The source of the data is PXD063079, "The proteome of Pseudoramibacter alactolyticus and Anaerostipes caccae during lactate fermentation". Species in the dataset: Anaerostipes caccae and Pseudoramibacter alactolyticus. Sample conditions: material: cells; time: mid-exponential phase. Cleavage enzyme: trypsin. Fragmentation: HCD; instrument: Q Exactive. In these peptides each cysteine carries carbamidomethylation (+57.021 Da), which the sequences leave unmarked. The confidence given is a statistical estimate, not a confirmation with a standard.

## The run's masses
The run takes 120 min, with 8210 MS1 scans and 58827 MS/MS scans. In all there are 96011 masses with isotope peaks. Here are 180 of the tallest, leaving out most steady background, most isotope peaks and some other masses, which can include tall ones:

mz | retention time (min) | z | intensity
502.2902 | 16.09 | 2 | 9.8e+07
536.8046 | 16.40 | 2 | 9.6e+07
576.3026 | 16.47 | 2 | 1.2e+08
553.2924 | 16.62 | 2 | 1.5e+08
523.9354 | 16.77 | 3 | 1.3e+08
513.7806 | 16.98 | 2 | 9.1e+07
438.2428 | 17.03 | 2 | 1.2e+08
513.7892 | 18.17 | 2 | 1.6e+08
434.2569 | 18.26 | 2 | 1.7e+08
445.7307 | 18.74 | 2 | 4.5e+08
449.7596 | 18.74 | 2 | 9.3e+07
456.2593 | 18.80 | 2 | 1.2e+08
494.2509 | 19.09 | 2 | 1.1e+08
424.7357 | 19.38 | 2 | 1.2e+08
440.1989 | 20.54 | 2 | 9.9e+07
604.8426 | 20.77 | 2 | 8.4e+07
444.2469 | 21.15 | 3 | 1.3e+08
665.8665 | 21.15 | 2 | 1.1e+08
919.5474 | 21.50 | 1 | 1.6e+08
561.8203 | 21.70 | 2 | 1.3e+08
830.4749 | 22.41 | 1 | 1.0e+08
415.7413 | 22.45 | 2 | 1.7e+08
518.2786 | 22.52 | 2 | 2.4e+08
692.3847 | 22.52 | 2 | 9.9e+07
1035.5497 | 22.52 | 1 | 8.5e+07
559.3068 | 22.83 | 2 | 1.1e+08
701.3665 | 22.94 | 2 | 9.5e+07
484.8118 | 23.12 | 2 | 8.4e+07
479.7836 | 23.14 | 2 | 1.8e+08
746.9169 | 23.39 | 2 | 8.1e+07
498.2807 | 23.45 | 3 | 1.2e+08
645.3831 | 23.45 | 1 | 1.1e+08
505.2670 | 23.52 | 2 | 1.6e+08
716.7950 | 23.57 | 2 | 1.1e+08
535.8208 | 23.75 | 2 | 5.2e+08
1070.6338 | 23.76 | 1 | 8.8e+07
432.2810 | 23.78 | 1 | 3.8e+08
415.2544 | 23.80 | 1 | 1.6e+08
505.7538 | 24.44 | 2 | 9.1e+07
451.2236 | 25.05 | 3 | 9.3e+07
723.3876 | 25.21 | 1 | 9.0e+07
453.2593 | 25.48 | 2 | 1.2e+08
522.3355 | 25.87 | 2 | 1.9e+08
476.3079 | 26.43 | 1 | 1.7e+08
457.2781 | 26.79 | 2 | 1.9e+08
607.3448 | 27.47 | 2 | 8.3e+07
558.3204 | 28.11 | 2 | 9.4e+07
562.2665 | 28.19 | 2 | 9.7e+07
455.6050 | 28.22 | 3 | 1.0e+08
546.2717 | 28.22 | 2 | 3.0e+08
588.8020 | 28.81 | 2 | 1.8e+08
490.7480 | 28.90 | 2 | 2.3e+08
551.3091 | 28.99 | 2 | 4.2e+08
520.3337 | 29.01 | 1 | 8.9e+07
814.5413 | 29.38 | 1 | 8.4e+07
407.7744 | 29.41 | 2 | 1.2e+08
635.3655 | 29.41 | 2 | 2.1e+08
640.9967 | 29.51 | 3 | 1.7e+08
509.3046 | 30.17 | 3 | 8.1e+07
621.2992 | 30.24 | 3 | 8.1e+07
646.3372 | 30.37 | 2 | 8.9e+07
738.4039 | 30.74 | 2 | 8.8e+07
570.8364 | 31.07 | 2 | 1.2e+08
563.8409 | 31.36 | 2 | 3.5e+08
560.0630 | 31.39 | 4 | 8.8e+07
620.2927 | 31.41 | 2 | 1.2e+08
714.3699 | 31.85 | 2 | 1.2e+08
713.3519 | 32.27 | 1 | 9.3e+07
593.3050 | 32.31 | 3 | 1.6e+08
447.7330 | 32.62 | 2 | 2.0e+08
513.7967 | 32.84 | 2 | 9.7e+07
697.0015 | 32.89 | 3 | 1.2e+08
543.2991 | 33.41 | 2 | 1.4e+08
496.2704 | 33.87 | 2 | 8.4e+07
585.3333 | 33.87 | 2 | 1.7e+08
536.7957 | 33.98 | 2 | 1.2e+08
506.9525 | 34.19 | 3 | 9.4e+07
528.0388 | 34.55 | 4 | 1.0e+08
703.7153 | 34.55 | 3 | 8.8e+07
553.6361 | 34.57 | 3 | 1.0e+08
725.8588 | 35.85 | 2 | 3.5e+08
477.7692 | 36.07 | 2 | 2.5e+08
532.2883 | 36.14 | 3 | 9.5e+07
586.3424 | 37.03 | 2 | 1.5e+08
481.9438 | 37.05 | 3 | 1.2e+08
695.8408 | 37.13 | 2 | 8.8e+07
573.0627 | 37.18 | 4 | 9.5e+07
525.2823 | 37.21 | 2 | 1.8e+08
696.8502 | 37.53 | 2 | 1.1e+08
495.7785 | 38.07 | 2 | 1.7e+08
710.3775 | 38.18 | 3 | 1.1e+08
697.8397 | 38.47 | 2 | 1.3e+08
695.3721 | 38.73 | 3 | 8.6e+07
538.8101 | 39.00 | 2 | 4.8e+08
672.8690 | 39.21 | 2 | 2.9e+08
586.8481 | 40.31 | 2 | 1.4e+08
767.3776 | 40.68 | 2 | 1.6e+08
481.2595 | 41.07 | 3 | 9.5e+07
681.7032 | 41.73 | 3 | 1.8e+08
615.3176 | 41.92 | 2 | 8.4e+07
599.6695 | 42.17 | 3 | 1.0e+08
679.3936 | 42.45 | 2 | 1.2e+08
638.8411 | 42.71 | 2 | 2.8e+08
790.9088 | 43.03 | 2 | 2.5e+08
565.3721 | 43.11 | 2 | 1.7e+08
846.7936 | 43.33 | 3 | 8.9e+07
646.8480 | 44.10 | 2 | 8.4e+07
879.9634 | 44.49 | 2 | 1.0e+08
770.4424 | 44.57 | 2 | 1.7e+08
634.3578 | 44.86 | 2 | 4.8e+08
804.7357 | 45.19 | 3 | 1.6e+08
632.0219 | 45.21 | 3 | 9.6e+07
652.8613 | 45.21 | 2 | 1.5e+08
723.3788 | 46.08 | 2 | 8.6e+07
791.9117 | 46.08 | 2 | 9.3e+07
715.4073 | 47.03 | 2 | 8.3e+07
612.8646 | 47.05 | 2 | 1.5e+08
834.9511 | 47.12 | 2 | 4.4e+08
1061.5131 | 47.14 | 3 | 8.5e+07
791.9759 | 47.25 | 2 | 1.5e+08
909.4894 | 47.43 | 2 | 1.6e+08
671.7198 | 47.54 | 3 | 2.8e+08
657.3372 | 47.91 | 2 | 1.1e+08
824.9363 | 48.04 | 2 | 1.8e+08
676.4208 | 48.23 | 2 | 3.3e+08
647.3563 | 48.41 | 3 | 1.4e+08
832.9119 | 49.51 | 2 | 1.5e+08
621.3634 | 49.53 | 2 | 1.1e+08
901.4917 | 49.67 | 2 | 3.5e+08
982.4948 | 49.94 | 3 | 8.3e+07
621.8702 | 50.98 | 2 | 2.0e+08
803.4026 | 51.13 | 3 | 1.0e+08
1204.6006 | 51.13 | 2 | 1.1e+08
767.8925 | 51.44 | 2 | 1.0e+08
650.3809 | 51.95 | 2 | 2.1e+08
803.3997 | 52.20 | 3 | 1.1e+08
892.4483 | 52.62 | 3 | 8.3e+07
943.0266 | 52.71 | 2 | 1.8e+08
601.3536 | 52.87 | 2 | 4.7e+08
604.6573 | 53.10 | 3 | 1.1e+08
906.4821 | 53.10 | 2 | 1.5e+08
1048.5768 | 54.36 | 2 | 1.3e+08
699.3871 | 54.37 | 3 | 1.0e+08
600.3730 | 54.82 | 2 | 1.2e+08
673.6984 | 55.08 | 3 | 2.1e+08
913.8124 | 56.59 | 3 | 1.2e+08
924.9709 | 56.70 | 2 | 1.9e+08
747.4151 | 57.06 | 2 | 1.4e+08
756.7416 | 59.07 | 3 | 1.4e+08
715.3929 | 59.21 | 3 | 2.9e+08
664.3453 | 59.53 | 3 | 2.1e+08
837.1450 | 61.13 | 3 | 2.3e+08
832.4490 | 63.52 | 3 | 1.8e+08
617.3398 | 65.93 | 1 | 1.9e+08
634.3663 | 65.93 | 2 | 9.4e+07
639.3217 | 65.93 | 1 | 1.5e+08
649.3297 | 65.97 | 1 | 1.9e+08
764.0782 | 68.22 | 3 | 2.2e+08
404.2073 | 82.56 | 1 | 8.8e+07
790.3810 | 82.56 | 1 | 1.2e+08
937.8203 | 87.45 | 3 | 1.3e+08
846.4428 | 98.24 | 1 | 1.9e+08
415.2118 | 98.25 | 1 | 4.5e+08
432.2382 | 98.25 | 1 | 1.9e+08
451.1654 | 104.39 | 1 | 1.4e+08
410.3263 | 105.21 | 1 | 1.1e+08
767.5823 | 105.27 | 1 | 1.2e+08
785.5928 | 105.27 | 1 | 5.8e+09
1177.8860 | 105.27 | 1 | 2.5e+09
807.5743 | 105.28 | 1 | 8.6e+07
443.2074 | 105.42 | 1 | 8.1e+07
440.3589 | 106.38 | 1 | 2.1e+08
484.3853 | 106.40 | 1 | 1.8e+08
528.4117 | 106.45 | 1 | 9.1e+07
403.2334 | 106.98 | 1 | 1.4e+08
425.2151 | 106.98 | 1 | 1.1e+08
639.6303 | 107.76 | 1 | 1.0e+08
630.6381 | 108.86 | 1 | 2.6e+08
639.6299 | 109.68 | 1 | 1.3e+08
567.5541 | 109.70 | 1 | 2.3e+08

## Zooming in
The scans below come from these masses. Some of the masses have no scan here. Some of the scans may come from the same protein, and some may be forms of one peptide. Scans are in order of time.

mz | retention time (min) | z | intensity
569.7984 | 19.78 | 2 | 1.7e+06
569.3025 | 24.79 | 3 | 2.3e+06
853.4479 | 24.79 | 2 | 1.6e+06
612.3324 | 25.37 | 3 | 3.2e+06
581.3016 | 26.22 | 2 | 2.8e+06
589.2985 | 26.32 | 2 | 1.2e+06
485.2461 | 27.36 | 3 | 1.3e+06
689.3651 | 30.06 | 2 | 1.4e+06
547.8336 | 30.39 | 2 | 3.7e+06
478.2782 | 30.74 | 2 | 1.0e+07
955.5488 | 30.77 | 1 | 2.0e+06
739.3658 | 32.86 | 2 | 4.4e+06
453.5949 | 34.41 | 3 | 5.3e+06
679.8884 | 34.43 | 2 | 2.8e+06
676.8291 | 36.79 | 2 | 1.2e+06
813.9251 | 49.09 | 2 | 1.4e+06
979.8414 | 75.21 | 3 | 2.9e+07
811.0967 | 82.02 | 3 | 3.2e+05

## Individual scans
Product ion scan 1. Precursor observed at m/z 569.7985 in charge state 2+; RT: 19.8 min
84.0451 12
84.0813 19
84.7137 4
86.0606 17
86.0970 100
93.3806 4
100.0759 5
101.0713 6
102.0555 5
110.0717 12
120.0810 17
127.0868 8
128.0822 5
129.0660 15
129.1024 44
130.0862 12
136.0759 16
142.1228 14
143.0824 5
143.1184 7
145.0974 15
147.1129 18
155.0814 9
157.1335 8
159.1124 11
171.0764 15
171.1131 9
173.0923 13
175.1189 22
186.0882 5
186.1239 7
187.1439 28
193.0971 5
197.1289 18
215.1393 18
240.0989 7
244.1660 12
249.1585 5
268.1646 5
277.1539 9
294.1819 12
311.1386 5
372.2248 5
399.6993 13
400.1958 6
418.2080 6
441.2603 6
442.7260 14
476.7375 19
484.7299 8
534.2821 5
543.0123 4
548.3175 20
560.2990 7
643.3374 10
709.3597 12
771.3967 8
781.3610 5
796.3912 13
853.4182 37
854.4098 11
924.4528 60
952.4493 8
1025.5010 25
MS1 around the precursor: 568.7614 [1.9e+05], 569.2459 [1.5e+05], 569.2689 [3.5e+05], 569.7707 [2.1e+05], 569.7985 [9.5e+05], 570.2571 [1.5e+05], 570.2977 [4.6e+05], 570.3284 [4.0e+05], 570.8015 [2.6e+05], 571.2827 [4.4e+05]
Best hit: ITAGSGNYSIR
Reliability: near certain, 99%
Matched peaks: 175.12 (y1) | 709.36 (y6) | 796.39 (y7) | 853.42 (y8) | 924.45 (y9) | 1025.50 (y10) | 215.14 (b2) | 418.21 (y8-18(2+)) | 197.13 (b2-18) | 268.16 (b3-18) | 187.14 (a2) | 101.07 (internal AG-28) | 129.07 (internal AG) | 145.10 (internal TA-28) | 155.08 (internal TA-18) | 173.09 (internal TA) | 86.10 (imm(L/I)) | 136.08 (imm(Y))

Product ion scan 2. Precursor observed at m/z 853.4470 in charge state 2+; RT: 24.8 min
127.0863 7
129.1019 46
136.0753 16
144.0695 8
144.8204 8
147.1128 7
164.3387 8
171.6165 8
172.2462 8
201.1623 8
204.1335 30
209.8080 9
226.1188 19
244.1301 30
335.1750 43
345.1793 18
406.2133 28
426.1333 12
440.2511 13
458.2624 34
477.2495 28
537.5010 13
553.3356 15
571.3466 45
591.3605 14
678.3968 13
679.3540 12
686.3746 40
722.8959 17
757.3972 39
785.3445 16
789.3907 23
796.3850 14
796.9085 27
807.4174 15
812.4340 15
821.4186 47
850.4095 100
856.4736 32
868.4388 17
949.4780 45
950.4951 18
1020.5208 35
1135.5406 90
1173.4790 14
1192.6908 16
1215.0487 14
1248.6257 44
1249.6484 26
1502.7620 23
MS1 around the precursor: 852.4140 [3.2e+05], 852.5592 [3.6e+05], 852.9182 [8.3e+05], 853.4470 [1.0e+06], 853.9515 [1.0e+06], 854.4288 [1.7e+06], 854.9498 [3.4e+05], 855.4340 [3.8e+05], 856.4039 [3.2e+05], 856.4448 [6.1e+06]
Best hit: ITDKLDAVGNTTAAMGK
Reliability: near certain, 99%
Matched peaks: 147.11 (y1) | 204.13 (y2) | 335.18 (y3) | 406.21 (y4) | 477.25 (y5) | 679.35 (y7) | 850.41 (y9) | 949.48 (y10) | 1020.52 (y11) | 1135.54 (y12) | 1248.63 (y13) | 796.91 (y16(2+)) | 458.26 (b4) | 571.35 (b5) | 686.37 (b6) | 856.47 (b8) | 1502.76 (b15) | 129.10 (y1-18) | 440.25 (b4-18) | 553.34 (b5-18) | 244.13 (internal DK) | 345.18 (internal TDK)

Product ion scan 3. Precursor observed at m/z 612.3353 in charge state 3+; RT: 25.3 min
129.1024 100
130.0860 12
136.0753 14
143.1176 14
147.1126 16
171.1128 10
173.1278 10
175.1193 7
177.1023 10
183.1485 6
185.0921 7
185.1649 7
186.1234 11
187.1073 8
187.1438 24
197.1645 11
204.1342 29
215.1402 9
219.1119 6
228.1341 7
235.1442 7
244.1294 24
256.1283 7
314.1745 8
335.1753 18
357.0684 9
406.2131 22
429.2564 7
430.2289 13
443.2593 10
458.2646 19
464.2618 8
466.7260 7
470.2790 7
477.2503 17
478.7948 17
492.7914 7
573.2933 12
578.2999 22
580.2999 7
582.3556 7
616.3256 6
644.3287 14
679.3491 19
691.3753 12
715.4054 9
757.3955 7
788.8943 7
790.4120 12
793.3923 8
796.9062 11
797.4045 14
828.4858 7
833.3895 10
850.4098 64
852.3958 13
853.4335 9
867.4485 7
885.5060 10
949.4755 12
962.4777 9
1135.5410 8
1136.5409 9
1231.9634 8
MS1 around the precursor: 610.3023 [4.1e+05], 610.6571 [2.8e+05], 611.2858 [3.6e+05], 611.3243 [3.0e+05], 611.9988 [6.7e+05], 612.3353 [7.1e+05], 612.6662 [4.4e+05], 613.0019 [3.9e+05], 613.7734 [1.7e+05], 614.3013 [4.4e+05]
Best hit: KITDKLDAVGNTTAAMGK selected as M+1
Reliability: near certain, 99%
Matched peaks: 147.11 (y1) | 204.13 (y2) | 335.18 (y3) | 406.21 (y4) | 477.25 (y5) | 578.30 (y6) | 679.35 (y7) | 793.39 (y8) | 850.41 (y9) | 949.48 (y10) | 1135.54 (y12) | 796.91 (y16(2+)) | 853.43 (y17(2+)) | 458.26 (b4) | 885.51 (b8) | 443.26 (b8(2+)) | 492.79 (b9(2+)) | 129.10 (y1-18) | 130.09 (y1-17) | 186.12 (y2-18) | 187.11 (y2-17) | 833.39 (y9-17) | 466.73 (y10-17(2+)) | 228.13 (internal AVG) | 244.13 (internal TAA) | 797.40 (y16(2+) 13C) | 1136.54 (y12 13C)

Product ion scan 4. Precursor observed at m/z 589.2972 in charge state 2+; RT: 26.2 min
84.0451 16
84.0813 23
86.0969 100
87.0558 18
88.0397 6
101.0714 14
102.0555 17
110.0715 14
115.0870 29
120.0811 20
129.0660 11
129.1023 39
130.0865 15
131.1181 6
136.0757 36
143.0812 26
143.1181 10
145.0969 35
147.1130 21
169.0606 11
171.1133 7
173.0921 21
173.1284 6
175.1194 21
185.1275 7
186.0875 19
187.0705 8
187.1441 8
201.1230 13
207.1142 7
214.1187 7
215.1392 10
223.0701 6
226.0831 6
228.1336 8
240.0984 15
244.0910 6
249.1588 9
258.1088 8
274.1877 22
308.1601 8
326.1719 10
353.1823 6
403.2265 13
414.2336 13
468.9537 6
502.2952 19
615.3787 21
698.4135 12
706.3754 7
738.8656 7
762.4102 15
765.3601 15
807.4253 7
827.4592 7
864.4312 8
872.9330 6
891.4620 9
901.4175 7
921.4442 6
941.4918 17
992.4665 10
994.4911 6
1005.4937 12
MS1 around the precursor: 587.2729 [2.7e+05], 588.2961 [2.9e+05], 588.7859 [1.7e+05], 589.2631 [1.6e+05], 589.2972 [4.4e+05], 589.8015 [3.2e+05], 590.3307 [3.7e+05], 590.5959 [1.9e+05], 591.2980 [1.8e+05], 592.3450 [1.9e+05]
Best hit: TANEM(+15.99)IVEVR
Reliability: near certain, 99%
Matched peaks: 175.12 (y1) | 274.19 (y2) | 403.23 (y3) | 502.30 (y4) | 615.38 (y5) | 762.41 (y6) | 891.46 (y7) | 1005.49 (y8) | 173.09 (b2) | 698.41 (y6-64) | 827.46 (y7-64) | 145.10 (a2) | 84.05 (imm(E-18)) | 86.10 (imm(L/I)) | 87.06 (imm(N)) | 102.06 (imm(E))

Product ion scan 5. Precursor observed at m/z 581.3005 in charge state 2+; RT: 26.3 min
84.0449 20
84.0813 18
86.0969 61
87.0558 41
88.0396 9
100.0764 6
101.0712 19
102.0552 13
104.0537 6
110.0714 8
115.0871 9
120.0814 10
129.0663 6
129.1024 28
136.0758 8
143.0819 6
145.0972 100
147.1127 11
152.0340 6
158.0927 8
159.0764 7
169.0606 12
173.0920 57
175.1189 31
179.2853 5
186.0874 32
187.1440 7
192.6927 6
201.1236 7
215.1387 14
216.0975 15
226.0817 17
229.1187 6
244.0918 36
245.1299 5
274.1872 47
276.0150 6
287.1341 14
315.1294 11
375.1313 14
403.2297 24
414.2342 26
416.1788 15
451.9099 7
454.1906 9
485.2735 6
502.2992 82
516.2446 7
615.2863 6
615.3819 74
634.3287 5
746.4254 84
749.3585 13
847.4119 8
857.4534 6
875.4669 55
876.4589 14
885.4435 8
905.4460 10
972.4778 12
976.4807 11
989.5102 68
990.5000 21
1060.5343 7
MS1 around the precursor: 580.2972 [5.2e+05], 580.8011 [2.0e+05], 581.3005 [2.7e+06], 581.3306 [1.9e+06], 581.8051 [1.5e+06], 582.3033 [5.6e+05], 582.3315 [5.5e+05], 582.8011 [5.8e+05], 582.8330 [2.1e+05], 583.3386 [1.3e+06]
Against scan 4, this peptide measures about 15.99 Da lighter. Shared peaks include that scan's b2, y1, y2, y3, y4 and y5. Moved by the same mass: that scan's y6 to 746.43, y7 to 875.47, y8 to 989.51.
Best hit: TANEMIVEVR
Reliability: near certain, 99%
Matched peaks: 175.12 (y1) | 274.19 (y2) | 403.23 (y3) | 502.30 (y4) | 615.38 (y5) | 746.43 (y6) | 875.47 (y7) | 989.51 (y8) | 1060.53 (y9) | 173.09 (b2) | 287.13 (b3) | 416.18 (b4) | 158.09 (y1-17) | 485.27 (y4-17) | 857.45 (y7-18) | 972.48 (y8-17) | 145.10 (a2) | 186.09 (internal AN) | 201.12 (internal VE-28) | 216.10 (internal NE-28) | 226.08 (internal NE-18) | 229.12 (internal VE) | 244.09 (internal NE) | 245.13 (internal MI) | 315.13 (internal ANE) | 375.13 (internal NEM) | 84.04 (imm(E-18)) | 86.10 (imm(L/I)) | 87.06 (imm(N)) | 102.06 (imm(E)) | 104.05 (imm(M))

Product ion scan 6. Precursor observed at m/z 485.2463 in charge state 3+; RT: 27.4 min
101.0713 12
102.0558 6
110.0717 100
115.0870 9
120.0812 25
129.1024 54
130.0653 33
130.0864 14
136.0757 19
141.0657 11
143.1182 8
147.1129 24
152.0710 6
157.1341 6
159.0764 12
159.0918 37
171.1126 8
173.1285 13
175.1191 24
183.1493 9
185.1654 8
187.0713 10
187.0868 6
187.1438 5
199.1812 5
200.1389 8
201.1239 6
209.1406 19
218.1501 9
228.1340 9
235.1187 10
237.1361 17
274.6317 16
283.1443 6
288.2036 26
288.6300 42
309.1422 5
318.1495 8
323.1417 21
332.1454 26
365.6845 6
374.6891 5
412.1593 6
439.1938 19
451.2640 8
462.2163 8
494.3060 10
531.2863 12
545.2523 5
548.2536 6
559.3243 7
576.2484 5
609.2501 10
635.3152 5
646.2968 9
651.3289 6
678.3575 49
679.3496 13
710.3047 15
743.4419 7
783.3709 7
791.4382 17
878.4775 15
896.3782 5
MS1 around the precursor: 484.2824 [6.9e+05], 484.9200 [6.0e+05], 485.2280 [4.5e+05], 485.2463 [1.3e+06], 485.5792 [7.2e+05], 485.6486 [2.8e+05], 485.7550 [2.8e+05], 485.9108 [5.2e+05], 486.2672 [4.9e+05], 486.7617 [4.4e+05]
Best hit: HVSDHSIFNELR
Reliability: near certain, 99%
Matched peaks: 175.12 (y1) | 288.20 (y2) | 531.29 (y4) | 678.36 (y5) | 791.44 (y6) | 878.48 (y7) | 237.14 (b2) | 439.19 (b4) | 576.25 (b5) | 288.63 (b5(2+)) | 332.15 (b6(2+)) | 462.22 (b8(2+)) | 323.14 (b6-18(2+)) | 209.14 (a2) | 548.25 (a5) | 173.13 (internal SI-28) | 201.12 (internal SI) | 102.06 (imm(E)) | 110.07 (imm(H)) | 120.08 (imm(F))

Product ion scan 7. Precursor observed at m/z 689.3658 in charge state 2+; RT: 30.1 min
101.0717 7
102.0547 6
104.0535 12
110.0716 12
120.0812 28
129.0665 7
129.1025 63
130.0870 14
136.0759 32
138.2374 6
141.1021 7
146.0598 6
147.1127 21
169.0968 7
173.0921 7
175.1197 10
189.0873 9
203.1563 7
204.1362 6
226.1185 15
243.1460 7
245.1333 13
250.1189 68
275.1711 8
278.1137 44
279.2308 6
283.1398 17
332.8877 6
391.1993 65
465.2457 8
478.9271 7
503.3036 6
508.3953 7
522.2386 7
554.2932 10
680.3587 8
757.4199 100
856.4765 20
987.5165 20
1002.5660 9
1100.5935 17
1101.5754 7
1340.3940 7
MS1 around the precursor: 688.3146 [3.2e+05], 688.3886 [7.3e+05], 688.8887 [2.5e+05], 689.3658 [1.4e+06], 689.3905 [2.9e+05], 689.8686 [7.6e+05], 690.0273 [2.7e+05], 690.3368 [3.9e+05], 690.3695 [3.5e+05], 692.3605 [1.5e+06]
Best hit: NYIMVPGQTVAGK
Reliability: near certain, 99%
Matched peaks: 147.11 (y1) | 204.14 (y2) | 275.17 (y3) | 757.42 (y8) | 856.48 (y9) | 987.52 (y10) | 1100.59 (y11) | 278.11 (b2) | 391.20 (b3) | 522.24 (b4) | 129.10 (y1-18) | 130.09 (y1-17) | 250.12 (a2) | 680.36 (prec-18(2+)) | 129.07 (internal AG) | 245.13 (internal IM) | 283.14 (internal PGQ) | 554.29 (internal PGQTVA) | 101.07 (imm(Q)) | 104.05 (imm(M)) | 136.08 (imm(Y))

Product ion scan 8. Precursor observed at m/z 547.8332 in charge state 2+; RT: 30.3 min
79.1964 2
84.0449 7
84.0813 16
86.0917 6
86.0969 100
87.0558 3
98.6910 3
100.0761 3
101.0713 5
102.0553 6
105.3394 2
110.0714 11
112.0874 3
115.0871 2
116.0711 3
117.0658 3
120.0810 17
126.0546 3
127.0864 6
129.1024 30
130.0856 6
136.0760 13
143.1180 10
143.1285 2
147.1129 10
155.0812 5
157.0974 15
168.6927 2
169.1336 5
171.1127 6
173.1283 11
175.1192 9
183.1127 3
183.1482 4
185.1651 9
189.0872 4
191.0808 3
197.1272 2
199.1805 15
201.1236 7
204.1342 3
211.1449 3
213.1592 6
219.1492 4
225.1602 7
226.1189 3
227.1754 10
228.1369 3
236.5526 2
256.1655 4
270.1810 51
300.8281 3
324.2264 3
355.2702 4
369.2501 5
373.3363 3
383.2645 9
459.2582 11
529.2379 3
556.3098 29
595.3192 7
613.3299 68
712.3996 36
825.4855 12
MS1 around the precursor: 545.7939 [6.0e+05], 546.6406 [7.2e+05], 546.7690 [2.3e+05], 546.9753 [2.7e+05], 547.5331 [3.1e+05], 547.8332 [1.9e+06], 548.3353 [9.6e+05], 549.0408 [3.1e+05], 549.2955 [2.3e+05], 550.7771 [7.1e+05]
Best hit: GVLLVGPPGTGK
Reliability: near certain, 99%
Matched peaks: 147.11 (y1) | 204.13 (y2) | 459.26 (y5) | 556.31 (y6) | 613.33 (y7) | 712.40 (y8) | 825.49 (y9) | 157.10 (b2) | 270.18 (b3) | 383.26 (b4) | 130.09 (y1-17) | 595.32 (y7-18) | 129.10 (a2) | 355.27 (a4) | 127.09 (internal GP-28) | 155.08 (internal GP) | 185.17 (internal VL-28) | 199.18 (internal LL-28) | 213.16 (internal VL) | 227.18 (internal LL) | 84.08 (imm(K-17)) | 86.10 (imm(L/I))

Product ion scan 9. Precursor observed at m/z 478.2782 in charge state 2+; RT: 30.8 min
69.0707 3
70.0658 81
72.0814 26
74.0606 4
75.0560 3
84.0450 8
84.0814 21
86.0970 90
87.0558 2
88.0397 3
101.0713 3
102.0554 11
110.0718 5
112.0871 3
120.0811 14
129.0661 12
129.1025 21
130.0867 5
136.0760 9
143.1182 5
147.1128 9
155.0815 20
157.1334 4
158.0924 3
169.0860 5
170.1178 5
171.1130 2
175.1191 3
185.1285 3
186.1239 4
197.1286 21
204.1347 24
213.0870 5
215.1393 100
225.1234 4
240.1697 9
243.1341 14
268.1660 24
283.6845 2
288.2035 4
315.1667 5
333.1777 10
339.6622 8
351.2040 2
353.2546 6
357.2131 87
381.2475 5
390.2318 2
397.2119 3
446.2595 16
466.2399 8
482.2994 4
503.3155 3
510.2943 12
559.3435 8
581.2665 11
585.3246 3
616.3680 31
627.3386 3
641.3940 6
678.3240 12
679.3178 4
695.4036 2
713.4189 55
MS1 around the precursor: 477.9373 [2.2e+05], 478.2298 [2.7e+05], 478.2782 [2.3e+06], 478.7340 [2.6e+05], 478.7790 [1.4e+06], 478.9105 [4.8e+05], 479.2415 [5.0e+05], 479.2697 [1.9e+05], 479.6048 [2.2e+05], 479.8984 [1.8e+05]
Best hit: EIPGILEGK
Reliability: near certain, 99%
Matched peaks: 147.11 (y1) | 204.13 (y2) | 333.18 (y3) | 446.26 (y4) | 559.34 (y5) | 616.37 (y6) | 713.42 (y7) | 357.21 (y7(2+)) | 243.13 (b2) | 397.21 (b4) | 510.29 (b5) | 129.10 (y1-18) | 130.09 (y1-17) | 186.12 (y2-18) | 315.17 (y3-18) | 695.40 (y7-18) | 225.12 (b2-18) | 102.06 (a1) | 215.14 (a2) | 482.30 (a5) | 143.12 (internal GI-28) | 155.08 (internal PG) | 171.11 (internal GI) | 268.17 (internal IPG) | 381.25 (internal IPGI) | 70.07 (imm(P)) | 84.05 (imm(E-18)) | 84.08 (imm(K-17)) | 86.10 (imm(L/I))

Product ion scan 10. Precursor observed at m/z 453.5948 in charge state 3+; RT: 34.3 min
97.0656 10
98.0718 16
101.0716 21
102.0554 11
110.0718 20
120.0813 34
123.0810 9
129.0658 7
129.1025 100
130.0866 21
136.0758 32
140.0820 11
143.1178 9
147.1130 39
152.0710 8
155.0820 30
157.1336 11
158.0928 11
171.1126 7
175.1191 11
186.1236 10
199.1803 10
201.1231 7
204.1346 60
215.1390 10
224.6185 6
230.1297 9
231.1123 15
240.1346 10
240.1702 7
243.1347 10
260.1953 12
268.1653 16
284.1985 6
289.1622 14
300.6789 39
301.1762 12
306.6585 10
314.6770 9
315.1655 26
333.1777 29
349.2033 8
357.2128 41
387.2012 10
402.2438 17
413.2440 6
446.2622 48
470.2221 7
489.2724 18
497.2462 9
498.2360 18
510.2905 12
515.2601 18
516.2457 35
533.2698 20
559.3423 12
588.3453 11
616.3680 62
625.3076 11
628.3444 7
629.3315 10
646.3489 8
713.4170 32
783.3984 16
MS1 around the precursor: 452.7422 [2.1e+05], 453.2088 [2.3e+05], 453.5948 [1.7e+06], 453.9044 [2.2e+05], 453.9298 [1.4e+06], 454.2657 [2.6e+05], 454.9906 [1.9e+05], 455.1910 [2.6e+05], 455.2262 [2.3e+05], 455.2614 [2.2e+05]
Relative to scan 9, the neutral mass is about 403.22 Da heavier. Recurring here: scan 9's y1, y2, y3, y4, y5, y6, y7 and y7(2+). Shifted by that mass: scan 9's b2 to 646.35 (b5 here).
Best hit: QFKEIPGILEGK
Reliability: near certain, 99%
Matched peaks: 147.11 (y1) | 204.13 (y2) | 333.18 (y3) | 446.26 (y4) | 559.34 (y5) | 616.37 (y6) | 713.42 (y7) | 357.21 (y7(2+)) | 533.27 (b4) | 646.35 (b5) | 129.10 (y1-18) | 130.09 (y1-17) | 186.12 (y2-18) | 315.17 (y3-18) | 387.20 (b3-17) | 515.26 (b4-18) | 516.25 (b4-17) | 628.34 (b5-18) | 629.33 (b5-17) | 314.68 (b5-18(2+)) | 783.40 (b7-17) | 101.07 (a1) | 143.12 (internal GI-28) | 155.08 (internal PG) | 171.11 (internal GI) | 215.14 (internal EI-28) | 243.13 (internal EI) | 268.17 (internal IPG) | 284.20 (internal GIL) | 510.29 (internal PGILE) | 102.06 (imm(E)) | 120.08 (imm(F))

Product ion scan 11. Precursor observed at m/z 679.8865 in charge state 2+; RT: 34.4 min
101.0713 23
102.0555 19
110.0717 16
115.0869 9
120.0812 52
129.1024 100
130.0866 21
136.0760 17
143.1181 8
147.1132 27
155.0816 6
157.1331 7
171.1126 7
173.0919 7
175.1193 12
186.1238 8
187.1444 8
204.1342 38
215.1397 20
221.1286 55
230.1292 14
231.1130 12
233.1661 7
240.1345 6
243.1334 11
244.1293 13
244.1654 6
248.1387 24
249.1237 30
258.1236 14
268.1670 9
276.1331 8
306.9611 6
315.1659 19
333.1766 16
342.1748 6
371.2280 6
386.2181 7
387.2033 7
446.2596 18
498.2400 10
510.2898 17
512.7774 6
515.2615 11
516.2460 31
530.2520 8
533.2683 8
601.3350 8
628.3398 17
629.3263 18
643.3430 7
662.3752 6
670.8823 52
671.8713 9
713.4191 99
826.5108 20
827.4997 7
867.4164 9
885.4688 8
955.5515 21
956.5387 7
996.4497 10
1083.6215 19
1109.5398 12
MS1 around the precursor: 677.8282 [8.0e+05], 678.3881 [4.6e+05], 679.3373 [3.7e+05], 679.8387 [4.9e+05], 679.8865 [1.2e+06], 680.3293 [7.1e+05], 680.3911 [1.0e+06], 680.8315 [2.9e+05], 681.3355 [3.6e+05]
Same neutral mass as scan 10, at another charge and at about the same time. Shared peaks include scan 10's b4, y1, y2, y3, y4 and y7.
Best hit: QFKEIPGILEGK
Reliability: near certain, 99%
Matched peaks: 147.11 (y1) | 204.13 (y2) | 333.18 (y3) | 446.26 (y4) | 713.42 (y7) | 826.51 (y8) | 955.55 (y9) | 1083.62 (y10) | 276.13 (b2) | 533.27 (b4) | 129.10 (y1-18) | 130.09 (y1-17) | 186.12 (y2-18) | 315.17 (y3-18) | 258.12 (b2-18) | 386.22 (b3-18) | 387.20 (b3-17) | 515.26 (b4-18) | 516.25 (b4-17) | 628.34 (b5-18) | 629.33 (b5-17) | 101.07 (a1) | 248.14 (a2) | 670.88 (prec-18(2+)) | 143.12 (internal GI-28) | 155.08 (internal PG) | 171.11 (internal GI) | 215.14 (internal EI-28) | 243.13 (internal EI) | 268.17 (internal IPG) | 371.23 (internal KEI) | 510.29 (internal PGILE) | 102.06 (imm(E)) | 120.08 (imm(F))

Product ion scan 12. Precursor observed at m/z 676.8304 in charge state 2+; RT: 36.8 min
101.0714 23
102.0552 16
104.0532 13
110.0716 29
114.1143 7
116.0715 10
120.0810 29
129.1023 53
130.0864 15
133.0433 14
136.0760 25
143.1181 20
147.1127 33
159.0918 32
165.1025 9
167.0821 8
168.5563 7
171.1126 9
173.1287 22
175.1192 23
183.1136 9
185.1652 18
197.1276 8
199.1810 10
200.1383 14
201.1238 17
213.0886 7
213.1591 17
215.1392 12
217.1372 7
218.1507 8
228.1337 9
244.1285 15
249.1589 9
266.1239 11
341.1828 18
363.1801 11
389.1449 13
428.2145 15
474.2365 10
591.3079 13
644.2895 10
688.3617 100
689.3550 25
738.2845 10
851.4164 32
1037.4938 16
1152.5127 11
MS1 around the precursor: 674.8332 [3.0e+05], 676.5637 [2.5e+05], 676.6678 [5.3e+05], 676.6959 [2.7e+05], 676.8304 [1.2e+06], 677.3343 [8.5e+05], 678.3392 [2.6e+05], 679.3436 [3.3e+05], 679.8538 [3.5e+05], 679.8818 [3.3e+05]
Best hit: LSDWYPSLSER
Reliability: near certain, 99%
Matched peaks: 175.12 (y1) | 591.31 (y5) | 688.36 (y6) | 851.42 (y7) | 1037.49 (y8) | 1152.51 (y9) | 201.12 (b2) | 183.11 (b2-18) | 173.13 (a2) | 389.14 (internal SDW) | 102.06 (imm(E)) | 136.08 (imm(Y)) | 159.09 (imm(W))

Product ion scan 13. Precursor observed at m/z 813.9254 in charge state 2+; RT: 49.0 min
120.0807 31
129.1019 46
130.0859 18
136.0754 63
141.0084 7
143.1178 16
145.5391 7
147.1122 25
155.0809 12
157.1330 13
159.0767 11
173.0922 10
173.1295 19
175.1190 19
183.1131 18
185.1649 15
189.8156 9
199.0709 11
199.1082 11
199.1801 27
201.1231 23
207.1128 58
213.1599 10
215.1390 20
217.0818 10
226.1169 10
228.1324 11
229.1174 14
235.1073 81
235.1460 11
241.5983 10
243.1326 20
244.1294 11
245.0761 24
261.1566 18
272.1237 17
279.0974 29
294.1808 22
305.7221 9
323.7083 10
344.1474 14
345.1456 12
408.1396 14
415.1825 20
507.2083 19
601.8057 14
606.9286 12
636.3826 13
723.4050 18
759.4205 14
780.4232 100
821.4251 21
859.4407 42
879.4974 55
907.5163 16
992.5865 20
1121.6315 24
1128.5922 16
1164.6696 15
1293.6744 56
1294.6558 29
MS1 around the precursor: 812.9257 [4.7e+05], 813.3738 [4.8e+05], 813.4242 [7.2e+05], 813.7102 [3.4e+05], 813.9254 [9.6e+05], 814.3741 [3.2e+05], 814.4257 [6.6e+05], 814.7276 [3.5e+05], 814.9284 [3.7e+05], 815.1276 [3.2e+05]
Best hit: AYVGDELVGSATGIFK
Reliability: near certain, 99%
Matched peaks: 147.11 (y1) | 294.18 (y2) | 636.38 (y6) | 723.41 (y7) | 780.42 (y8) | 879.50 (y9) | 992.59 (y10) | 1121.63 (y11) | 1293.67 (y13) | 235.11 (b2) | 129.10 (y1-18) | 130.09 (y1-17) | 207.11 (a2) | 155.08 (internal AT-18) | 159.08 (internal SA) | 173.09 (internal AT) | 185.16 (internal LV-28) | 213.16 (internal LV) | 215.14 (internal EL-28) | 217.08 (internal DE-28) | 243.13 (internal EL) | 244.13 (internal VGS) | 245.08 (internal DE) | 272.12 (internal VGD) | 415.18 (internal GDEL) | 120.08 (imm(F)) | 136.08 (imm(Y))

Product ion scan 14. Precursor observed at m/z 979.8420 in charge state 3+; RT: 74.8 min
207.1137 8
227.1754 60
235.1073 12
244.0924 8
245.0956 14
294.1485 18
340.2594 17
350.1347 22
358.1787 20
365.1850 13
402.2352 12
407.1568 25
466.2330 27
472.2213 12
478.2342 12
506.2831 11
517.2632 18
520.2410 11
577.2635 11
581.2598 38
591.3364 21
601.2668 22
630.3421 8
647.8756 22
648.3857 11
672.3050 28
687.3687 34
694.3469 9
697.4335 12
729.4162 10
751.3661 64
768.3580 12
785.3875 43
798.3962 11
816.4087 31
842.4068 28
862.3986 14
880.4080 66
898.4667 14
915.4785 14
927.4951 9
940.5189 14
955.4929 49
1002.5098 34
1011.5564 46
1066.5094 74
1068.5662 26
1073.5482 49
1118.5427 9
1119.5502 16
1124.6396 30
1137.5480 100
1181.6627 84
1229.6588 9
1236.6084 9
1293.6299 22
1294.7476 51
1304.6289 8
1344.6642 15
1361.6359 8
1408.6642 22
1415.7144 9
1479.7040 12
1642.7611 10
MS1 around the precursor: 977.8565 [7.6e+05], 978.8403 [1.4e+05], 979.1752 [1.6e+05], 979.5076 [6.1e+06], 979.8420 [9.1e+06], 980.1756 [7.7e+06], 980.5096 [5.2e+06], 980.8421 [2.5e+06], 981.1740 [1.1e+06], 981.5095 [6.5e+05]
Best hit: no confident match

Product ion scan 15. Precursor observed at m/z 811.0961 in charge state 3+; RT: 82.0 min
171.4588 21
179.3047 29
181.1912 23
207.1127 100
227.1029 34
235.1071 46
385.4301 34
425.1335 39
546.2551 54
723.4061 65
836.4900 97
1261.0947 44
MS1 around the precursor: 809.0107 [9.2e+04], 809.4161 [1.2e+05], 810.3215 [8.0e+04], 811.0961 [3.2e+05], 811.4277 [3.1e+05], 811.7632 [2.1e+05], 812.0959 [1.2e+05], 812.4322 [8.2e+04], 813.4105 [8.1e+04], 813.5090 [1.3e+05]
Best hit: SFESIVPEYTIDTILSNYIVK
Reliability: toss-up, 60%
Matched peaks: 723.41 (y6) | 836.49 (y7) | 235.11 (b2) | 546.26 (b5-18) | 207.11 (a2) | 227.10 (internal PE)

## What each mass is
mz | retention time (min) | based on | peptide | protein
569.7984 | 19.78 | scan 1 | ITAGSGNYSIR | N-acetylmuramoyl-L-alanine amidase (B0MCD8)
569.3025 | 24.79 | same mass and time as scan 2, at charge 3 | ITDKLDAVGNTTAAMGK | hppA
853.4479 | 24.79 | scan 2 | ITDKLDAVGNTTAAMGK | hppA
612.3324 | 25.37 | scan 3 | KITDKLDAVGNTTAAMGK selected as M+1 | hppA
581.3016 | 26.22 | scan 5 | TANEMIVEVR | hppA
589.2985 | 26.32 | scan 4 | TANEM(+15.99)IVEVR | hppA
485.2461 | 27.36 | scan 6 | HVSDHSIFNELR | Thioesterase family protein (B0M9D8)
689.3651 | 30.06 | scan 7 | NYIMVPGQTVAGK | N-acetylmuramoyl-L-alanine amidase (B0MCD8)
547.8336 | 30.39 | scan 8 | GVLLVGPPGTGK | ftsH
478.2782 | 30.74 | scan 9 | EIPGILEGK | hppA
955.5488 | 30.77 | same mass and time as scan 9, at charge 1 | EIPGILEGK | hppA
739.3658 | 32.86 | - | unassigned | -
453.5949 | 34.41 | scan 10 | QFKEIPGILEGK | hppA
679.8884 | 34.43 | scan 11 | QFKEIPGILEGK | hppA
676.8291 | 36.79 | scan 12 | LSDWYPSLSER | N-acetylmuramoyl-L-alanine amidase (B0MCD8)
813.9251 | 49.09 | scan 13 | AYVGDELVGSATGIFK | Thioesterase family protein (B0M9D8)
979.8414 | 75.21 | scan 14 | unassigned | -
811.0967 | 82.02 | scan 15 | SFESIVPEYTIDTILSNYIVK (uncertain) | ftsH, if the peptide is right

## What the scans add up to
- Scans 1, 7 and 12: 3 peptides of N-acetylmuramoyl-L-alanine amidase (ANACAC_01230, B0MCD8, Anaerostipes caccae). These scans cover residues 125-137, 183-193 and 335-345 of its 473 residues.
- Scans 2, 3, 4, 5, 9, 10 and 11: 5 peptides of Putative K(+)-stimulated pyrophosphate-energized sodium pump (hppA, B0M926, Anaerostipes caccae). These scans cover residues 446-463, 522-531 and 533-544 of its 678 residues.
- Scans 6 and 13: 2 peptides of Thioesterase family protein (ANACAC_00101, B0M9D8, Anaerostipes caccae). These scans cover residues 20-31 and 126-141 of its 150 residues.